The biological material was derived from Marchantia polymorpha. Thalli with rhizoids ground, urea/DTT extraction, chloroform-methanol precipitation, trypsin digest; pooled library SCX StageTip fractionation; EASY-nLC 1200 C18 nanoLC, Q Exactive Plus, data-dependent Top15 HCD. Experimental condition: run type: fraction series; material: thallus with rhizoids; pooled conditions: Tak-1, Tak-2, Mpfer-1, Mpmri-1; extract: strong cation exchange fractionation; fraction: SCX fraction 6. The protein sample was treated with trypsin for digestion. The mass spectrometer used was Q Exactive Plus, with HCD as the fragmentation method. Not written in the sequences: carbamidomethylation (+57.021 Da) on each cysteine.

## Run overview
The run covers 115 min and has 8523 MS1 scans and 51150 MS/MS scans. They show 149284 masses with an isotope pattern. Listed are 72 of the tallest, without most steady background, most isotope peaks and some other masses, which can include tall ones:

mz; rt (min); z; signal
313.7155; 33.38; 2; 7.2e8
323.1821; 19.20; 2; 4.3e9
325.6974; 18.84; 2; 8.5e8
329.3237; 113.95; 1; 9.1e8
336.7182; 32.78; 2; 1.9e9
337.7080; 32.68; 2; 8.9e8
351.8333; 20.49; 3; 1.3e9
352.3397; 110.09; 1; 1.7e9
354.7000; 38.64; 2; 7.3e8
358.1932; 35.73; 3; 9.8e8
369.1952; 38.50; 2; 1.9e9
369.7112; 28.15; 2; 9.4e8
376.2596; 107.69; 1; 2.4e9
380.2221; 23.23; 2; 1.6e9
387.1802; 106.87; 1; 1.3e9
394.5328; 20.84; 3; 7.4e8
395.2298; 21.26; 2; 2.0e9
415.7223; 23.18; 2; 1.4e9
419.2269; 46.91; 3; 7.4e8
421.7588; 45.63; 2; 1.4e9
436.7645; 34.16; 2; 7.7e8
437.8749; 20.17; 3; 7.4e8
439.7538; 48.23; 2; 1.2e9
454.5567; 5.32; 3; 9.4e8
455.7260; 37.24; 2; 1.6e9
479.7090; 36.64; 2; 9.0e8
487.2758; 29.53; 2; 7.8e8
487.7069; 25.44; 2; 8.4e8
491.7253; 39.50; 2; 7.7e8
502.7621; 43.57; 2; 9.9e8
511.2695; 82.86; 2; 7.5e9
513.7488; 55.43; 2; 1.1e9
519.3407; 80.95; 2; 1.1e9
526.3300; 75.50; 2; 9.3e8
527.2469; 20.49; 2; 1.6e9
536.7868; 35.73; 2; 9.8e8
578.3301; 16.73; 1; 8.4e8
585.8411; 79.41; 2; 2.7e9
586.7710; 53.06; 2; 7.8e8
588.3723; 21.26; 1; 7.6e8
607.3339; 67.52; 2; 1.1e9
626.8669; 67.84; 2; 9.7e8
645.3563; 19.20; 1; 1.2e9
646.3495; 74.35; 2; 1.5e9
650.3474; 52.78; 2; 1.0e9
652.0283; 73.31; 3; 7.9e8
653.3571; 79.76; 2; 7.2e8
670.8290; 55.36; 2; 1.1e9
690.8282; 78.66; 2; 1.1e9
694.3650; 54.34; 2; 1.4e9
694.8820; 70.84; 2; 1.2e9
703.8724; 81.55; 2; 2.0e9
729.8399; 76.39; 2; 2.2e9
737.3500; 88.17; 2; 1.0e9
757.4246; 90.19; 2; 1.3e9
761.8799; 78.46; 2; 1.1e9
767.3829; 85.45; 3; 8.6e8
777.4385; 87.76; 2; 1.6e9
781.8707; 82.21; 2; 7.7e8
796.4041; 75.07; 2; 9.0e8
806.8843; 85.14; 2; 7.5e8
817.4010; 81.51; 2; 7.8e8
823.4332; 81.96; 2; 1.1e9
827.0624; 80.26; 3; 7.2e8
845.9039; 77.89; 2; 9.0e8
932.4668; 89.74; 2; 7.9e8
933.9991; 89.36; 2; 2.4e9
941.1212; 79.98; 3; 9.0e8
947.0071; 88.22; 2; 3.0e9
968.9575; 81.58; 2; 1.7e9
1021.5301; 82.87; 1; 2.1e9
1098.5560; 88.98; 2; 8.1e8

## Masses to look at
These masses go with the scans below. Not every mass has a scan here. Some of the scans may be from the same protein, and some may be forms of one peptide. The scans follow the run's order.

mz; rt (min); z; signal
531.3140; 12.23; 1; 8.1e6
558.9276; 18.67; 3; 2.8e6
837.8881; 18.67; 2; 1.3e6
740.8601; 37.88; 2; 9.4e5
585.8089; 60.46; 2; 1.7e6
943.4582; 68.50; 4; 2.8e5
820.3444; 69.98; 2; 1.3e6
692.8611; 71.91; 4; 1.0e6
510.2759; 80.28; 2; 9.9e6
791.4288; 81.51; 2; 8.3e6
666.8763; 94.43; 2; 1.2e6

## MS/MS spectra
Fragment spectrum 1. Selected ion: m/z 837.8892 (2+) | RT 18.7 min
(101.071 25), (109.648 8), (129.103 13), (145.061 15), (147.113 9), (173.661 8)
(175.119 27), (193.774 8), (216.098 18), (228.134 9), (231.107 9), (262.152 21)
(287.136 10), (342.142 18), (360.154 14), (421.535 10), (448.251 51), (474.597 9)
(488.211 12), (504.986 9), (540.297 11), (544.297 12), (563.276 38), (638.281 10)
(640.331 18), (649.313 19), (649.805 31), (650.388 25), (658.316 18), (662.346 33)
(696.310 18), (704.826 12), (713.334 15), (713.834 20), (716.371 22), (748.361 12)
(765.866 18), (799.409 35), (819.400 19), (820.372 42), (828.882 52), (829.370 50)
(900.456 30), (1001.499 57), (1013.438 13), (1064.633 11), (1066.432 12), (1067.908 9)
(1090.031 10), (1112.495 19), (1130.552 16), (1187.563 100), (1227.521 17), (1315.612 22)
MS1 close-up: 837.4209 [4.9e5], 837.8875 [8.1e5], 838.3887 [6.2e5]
Proposed peptide: GSSQQGETTHVDSVSR
Est. probability: 0.99
Alternative assignments: none in contention
Source protein: Tify domain-containing protein (Mp_1g04410, A0AAF6ALG0)
Assigned peaks:
1187.563: y11
1001.499: y9
828.882: precursor-H2O++
448.251: y4
829.370: precursor-NH3++
563.276: y5
799.409: y7
662.346: y6
649.805: y12-NH3++
900.456: y8
175.119: y1
101.071: Imm-Q
1315.612: y12
262.152: y2
713.834: y13-NH3++
1112.495: b11
649.313: y12-H2O++
765.866: y14++
658.316: y12++
216.098: int SQ
342.142: b4-H2O
1227.521: b12
1130.552: y10
713.334: y13-H2O++
145.061: b2
360.154: b4
1013.438: b10
488.211: b5

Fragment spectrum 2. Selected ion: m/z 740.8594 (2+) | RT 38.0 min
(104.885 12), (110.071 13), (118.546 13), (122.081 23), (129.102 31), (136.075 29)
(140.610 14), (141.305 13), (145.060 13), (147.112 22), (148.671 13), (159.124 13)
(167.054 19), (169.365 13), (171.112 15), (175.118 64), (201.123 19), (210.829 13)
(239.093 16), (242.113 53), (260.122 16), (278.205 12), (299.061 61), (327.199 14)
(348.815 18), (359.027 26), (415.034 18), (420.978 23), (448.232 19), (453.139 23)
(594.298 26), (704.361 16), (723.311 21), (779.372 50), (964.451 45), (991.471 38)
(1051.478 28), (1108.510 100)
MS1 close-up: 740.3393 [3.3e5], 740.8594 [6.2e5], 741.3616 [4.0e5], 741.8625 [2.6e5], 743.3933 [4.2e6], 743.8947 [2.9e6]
Proposed peptide: ATSLGSGQGQGGAFSR
Est. probability: 0.90
Alternative assignments: none in contention
Source protein: Tify domain-containing protein (Mp_1g04410, A0AAF6ALG0)
Assigned peaks:
1108.510: y12
175.118: y1
242.113: b3-H2O
779.372: y8
964.451: y10
1051.478: y11
594.298: y6
201.123: int SL
260.122: b3
171.112: int LG
145.060: int GS

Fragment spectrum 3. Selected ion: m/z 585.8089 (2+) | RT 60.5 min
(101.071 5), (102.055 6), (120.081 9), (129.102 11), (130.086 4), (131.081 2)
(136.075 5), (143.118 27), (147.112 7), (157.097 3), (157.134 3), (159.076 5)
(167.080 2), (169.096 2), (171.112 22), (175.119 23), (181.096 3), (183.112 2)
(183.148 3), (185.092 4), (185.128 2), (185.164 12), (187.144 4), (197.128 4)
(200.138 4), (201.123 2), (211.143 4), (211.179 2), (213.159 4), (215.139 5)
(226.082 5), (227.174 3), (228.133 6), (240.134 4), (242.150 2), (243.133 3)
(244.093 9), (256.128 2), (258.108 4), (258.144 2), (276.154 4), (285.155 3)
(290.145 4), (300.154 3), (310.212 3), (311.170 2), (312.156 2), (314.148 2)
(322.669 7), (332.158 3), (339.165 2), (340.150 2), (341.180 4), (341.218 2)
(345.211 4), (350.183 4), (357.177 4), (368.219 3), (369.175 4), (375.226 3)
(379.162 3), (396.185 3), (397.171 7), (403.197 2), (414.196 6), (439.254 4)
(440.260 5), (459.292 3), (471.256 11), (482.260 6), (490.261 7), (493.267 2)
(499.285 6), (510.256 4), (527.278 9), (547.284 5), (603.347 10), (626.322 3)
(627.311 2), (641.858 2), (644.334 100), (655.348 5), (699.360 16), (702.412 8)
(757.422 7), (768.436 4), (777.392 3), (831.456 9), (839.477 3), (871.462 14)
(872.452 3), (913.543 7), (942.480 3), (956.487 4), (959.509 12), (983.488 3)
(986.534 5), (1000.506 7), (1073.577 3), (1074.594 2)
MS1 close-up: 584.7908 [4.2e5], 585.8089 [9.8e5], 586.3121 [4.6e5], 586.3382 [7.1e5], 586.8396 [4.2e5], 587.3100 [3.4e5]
Proposed peptide: GLENLPSAVDR
Est. probability: 0.99
Alternative assignments: none in contention
Source protein: Tify domain-containing protein (Mp_1g04410, A0AAF6ALG0)
Assigned peaks:
644.334: y6
143.118: a2
175.119: y1
171.112: b2
871.462: y8
244.093: int EN
527.278: b5
757.422: y7
397.171: b4-NH3
1000.506: y9
322.669: y6++
102.055: Imm-E
414.196: b4
499.285: a5
228.133: int NL
547.284: y5
215.139: int LE-CO
159.076: int SA
226.082: int EN-H2O
185.092: int PS
211.143: int LP
200.138: int NL-CO
357.177: int LEN
510.256: b5-NH3
240.134: int SAV-H2O
290.145: y2
626.322: y6-H2O
300.154: b3
396.185: b4-H2O
157.097: int PS-CO
243.133: int LE
983.488: y9-NH3
183.148: int LP-CO
339.165: int LEN-H2O
256.128: int PSA
627.311: y6-NH3
258.144: int SAV
131.081: int SA-CO
167.080: int PS-H2O
Apparently also in the isolation window: LVQEVISVER, charge 2, m/z 586.34; its peaks: b2 213.159, b3 341.218, y4 490.261, y5 603.347, y6 702.412, y7 831.456, y8 959.509

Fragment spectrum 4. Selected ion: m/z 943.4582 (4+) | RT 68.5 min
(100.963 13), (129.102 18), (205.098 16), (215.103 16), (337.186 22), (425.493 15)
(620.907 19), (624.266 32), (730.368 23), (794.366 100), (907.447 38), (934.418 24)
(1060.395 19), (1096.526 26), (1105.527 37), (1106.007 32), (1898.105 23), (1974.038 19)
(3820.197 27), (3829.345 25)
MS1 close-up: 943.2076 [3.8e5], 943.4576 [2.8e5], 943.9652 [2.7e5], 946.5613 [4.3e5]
Proposed peptide: VDEGSGLQPVGAVHSPHENPTTPPAATSQIGISEM[+15.9949]NK as its M+2 isotope
Est. probability: 0.50
Alternative assignments: none in contention
Source protein: Tify domain-containing protein (Mp_1g04410, A0AAF6ALG0), if the peptide is right
Assigned peaks:
794.366: y7
907.447: y8
1105.527: b22++
624.266: y5
1096.526: b22-H2O++
730.368: y7-CH4SO
337.186: int PPAA
129.102: y1-H2O
215.103: b2

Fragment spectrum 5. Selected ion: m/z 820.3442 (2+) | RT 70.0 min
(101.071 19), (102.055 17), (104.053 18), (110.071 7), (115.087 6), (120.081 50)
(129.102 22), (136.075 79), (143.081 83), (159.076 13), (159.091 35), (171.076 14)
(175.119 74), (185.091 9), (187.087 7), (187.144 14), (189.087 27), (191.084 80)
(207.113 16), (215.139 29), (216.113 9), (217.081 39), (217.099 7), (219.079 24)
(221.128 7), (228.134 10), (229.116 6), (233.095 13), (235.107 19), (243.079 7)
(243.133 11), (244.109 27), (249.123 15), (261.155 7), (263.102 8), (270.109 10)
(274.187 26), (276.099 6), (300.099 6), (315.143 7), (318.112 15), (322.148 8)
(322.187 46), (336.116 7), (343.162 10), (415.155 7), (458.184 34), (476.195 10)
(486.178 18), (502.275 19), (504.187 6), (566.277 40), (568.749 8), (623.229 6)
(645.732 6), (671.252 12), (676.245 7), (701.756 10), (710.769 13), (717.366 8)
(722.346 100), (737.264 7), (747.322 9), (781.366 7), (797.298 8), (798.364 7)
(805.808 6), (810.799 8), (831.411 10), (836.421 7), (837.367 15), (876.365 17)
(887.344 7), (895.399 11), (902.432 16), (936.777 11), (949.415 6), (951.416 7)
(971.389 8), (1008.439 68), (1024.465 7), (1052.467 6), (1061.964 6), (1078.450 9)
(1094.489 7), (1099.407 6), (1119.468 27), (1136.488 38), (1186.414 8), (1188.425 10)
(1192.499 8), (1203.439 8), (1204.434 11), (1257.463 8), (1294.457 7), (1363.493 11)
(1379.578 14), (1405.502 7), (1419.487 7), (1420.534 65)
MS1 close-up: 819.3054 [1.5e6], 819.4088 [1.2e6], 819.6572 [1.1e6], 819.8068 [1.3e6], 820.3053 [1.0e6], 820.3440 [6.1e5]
Proposed peptide: EMGWQGNDPSTDFR
Est. probability: 0.99
Alternative assignments: none in contention
Source protein: ELMO domain-containing protein (AXG93_1630s1180, A0A176VS10)
Assigned peaks:
722.346: y6
175.119: y1
1008.439: y9
120.081: Imm-F
322.187: y2
1136.488: y10
159.091: Imm-W
1119.468: y10-NH3
101.071: Imm-Q
486.178: b4-H2O
104.053: Imm-M
102.055: a1
318.112: b3
837.367: y7
1379.578: y12
233.095: a2
671.252: b6-H2O
476.195: a4
747.322: y13-NH3++
568.749: y10++
951.416: y8
415.155: int QGND
243.079: b2-H2O
300.099: b3-H2O
504.187: b4

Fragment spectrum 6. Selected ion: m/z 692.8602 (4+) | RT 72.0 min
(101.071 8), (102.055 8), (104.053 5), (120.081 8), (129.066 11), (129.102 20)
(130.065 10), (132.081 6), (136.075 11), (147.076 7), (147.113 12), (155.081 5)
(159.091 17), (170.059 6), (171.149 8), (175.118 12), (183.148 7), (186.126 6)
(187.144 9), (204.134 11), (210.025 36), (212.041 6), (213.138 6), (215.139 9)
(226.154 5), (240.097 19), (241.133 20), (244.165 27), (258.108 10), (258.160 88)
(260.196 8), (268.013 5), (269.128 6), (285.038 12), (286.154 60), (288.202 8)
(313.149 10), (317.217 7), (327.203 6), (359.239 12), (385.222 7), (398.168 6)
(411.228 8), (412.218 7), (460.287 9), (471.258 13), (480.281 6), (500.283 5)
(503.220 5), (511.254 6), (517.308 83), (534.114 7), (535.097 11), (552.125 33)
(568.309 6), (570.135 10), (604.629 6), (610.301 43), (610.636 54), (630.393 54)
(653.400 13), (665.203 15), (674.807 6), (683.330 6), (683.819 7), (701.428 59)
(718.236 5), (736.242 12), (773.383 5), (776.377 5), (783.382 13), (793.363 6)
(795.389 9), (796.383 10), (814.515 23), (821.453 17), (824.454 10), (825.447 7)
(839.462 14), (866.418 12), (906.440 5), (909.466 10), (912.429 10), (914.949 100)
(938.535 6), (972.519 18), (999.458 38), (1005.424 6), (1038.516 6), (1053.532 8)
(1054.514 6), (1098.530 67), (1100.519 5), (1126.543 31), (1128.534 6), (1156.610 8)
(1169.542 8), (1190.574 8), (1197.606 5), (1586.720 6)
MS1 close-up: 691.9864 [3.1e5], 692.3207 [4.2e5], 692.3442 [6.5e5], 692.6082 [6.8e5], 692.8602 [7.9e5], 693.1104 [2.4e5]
Proposed peptide: DNKIPIASVPGENIQHGGDGGPLQQPK as its M+2 isotope
Est. probability: 0.90
Alternative assignments: none in contention
Source protein: Tify domain-containing protein (Mp_1g04410, A0AAF6ALG0)
Assigned peaks:
914.949: y18++
610.636: y18+++ isotope
610.301: y18+++
244.165: y2
129.102: y1-H2O
821.453: b8-H2O
839.462: b8
471.258: b4
866.418: y17++
147.113: y1
824.454: y8
1190.574: y12
102.055: Imm-E
411.228: b8-H2O++
101.071: Imm-Q
1053.532: y11
938.535: b9
568.309: b5
773.383: y15++
906.440: y18-NH3++
226.154: y2-H2O
500.283: y4

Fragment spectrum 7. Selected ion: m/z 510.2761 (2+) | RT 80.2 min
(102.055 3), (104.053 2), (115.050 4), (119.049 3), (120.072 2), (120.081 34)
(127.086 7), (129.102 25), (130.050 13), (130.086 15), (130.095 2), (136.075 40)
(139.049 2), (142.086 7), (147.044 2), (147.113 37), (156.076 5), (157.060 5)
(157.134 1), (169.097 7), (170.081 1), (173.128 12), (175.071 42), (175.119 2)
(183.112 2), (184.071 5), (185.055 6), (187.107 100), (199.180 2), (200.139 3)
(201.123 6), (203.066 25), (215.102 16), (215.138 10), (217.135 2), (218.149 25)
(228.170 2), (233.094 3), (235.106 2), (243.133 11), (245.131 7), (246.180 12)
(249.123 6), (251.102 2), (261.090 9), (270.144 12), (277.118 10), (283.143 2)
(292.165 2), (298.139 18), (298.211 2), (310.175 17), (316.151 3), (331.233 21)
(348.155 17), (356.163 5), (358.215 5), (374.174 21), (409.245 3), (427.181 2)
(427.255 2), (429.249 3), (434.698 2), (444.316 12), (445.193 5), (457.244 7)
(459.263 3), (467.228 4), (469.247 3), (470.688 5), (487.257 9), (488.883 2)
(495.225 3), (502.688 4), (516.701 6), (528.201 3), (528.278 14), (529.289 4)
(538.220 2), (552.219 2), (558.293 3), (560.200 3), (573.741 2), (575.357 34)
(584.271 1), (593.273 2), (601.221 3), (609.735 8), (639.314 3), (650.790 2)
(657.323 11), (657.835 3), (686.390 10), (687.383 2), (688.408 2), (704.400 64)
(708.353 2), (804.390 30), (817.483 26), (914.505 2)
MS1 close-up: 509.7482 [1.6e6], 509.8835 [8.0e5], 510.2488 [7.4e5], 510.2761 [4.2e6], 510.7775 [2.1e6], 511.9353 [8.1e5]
Proposed peptide: DSLEMLLAK
Est. probability: 0.99
Alternative assignments: none in contention
Source protein: Cystathionine beta-lyase, chloroplastic (Mp_1g04580, A0AAF6ALH7)
Assigned peaks:
704.400: y6
175.071: a2
147.113: y1
575.357: y5
817.483: y7
203.066: b2
218.149: y2
129.102: y1-H2O
374.174: int LEM
331.233: y3
298.139: b3-H2O
130.086: y1-NH3
444.316: y4
686.390: y6-H2O
487.257: int LEML
201.123: y2-NH3
185.055: b2-H2O
356.163: int LEM-H2O
358.215: int MLL
445.193: b4
409.245: y7++
200.139: y2-H2O
429.249: int MLLA
102.055: Imm-E
316.151: b3
427.181: b4-H2O
104.053: Imm-M
298.211: int LLA
Apparently also in the isolation window: DVFEAFYK, charge 2, m/z 509.75; its peaks: b2 215.102, y2 310.175, y3 457.244, y4 528.278, y5 657.323, y6 804.390

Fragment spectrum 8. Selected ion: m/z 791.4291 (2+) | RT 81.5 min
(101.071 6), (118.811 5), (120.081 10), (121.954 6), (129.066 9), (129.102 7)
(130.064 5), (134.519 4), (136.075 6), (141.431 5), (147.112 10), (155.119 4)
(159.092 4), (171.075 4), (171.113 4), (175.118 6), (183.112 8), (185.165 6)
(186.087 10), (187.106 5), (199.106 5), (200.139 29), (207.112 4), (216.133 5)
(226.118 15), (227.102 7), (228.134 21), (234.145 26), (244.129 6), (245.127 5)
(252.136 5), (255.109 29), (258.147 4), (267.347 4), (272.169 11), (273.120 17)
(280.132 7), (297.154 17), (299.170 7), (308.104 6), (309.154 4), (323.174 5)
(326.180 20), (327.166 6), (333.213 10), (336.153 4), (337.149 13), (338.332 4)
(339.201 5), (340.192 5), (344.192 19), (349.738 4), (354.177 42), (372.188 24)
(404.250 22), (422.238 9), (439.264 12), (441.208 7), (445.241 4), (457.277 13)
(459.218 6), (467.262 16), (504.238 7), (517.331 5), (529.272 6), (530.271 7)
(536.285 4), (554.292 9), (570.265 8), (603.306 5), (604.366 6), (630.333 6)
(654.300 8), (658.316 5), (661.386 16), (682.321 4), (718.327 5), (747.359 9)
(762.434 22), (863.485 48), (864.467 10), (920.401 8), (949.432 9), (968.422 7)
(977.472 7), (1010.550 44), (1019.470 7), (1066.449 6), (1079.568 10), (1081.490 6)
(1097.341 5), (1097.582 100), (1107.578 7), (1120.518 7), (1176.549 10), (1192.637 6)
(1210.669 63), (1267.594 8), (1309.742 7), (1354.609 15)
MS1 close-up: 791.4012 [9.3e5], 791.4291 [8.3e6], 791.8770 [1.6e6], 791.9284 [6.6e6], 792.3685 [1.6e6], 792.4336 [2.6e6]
Proposed peptide: GAGSVLSFTTGSLAVSK
Est. probability: 0.99
Alternative assignments: none in contention
Source protein: Cystathionine beta-lyase, chloroplastic (Mp_1g04580, A0AAF6ALH7)
Assigned peaks:
1097.582: y11
1210.669: y12
863.485: y9
1010.550: y10
354.177: b5-H2O
255.109: b4-H2O
234.145: y2
372.188: b5
762.434: y8
404.250: y4
344.192: a5
273.120: b4
467.262: b6-H2O
661.386: y7
226.118: int GSV-H2O
333.213: y3
147.112: y1
186.087: b3
1079.568: y11-H2O
120.081: Imm-F
554.292: b7-H2O
129.066: b2
1309.742: y13
129.102: y1-H2O
604.366: y6
101.071: a2
244.129: int GSV
216.133: y2-H2O
517.331: y5
187.106: int SV
258.147: int GSL
336.153: int SFT
171.113: int AV

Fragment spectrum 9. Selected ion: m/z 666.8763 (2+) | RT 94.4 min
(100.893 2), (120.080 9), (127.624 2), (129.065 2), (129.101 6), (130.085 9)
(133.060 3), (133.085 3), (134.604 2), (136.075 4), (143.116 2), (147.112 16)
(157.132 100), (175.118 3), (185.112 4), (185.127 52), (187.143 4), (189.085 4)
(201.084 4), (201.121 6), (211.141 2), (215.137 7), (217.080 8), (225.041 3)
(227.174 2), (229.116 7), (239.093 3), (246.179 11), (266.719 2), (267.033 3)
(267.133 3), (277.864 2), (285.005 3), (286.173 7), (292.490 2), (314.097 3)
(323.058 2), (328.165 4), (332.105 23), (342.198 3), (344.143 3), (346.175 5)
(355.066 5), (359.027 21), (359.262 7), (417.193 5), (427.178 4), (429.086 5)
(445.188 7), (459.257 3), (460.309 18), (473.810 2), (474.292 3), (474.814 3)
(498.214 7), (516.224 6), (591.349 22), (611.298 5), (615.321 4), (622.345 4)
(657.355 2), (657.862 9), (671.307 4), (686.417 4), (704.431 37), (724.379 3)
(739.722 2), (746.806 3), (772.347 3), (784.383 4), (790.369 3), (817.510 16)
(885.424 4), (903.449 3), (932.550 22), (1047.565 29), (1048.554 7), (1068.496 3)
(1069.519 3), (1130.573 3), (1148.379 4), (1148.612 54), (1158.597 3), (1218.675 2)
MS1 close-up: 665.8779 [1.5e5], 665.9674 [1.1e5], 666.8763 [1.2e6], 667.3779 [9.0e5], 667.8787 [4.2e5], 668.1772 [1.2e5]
Proposed peptide: ALTDDILMTLVK
Est. probability: 0.99
Alternative assignments: none in contention
Source protein: F-box domain-containing protein (AXG93_3506s1230, A0A176VKG2)
Assigned peaks:
157.132: a2
1148.612: y10
185.127: b2
704.431: y6
1047.565: y9
332.105: int TDD
591.349: y5
460.309: y4
147.112: y1
817.510: y7
246.179: y2
657.862: precursor-H2O++
130.085: y1-NH3
217.080: int TD
215.137: int LT
445.188: int LTDD
229.116: int DI
498.214: b5-H2O
286.173: b3
359.262: y3
201.121: int DI-CO
129.101: y1-H2O
516.224: b5
346.175: int LMT
611.298: b6-H2O
189.085: int TD-CO
328.165: int LMT-H2O
622.345: y11-H2O++
187.143: int LT-CO
686.417: y6-H2O
344.143: int DDI
724.379: b7-H2O
342.198: int DIL
459.257: int ILMT
314.097: int TDD-H2O
227.174: int IL

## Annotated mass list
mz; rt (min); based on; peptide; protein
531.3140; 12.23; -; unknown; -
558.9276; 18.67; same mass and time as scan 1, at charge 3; GSSQQGETTHVDSVSR; Tify domain-containing protein (A0AAF6ALG0)
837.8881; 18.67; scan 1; GSSQQGETTHVDSVSR; Tify domain-containing protein (A0AAF6ALG0)
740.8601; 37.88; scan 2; ATSLGSGQGQGGAFSR; Tify domain-containing protein (A0AAF6ALG0)
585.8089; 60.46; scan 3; GLENLPSAVDR; Tify domain-containing protein (A0AAF6ALG0)
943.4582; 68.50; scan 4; VDEGSGLQPVGAVHSPHENPTTPPAATSQIGISEM[+15.9949]NK as its M+2 isotope (uncertain); Tify domain-containing protein (A0AAF6ALG0), if the peptide is right
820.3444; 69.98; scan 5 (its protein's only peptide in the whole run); EMGWQGNDPSTDFR; ELMO domain-containing protein (A0A176VS10) (rests on one peptide)
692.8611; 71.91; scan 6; DNKIPIASVPGENIQHGGDGGPLQQPK as its M+2 isotope; Tify domain-containing protein (A0AAF6ALG0)
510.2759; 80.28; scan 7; DSLEMLLAK; Cystathionine beta-lyase, chloroplastic (A0AAF6ALH7)
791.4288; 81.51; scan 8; GAGSVLSFTTGSLAVSK; Cystathionine beta-lyase, chloroplastic (A0AAF6ALH7)
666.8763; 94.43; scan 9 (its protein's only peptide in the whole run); ALTDDILMTLVK; F-box domain-containing protein (A0A176VKG2) (rests on one peptide)

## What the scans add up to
- Scans 1, 2, 3 and 6: 4 peptides of Tify domain-containing protein (Mp_1g04410, A0AAF6ALG0). These scans cover residues 281-307, 594-604, 803-818 and 920-935 of its 1070 residues. Scan 4 may belong here too.
- Scans 7 and 8: 2 peptides of Cystathionine beta-lyase, chloroplastic (Mp_1g04580, A0AAF6ALH7). These scans cover residues 126-134 and 365-381 of its 454 residues.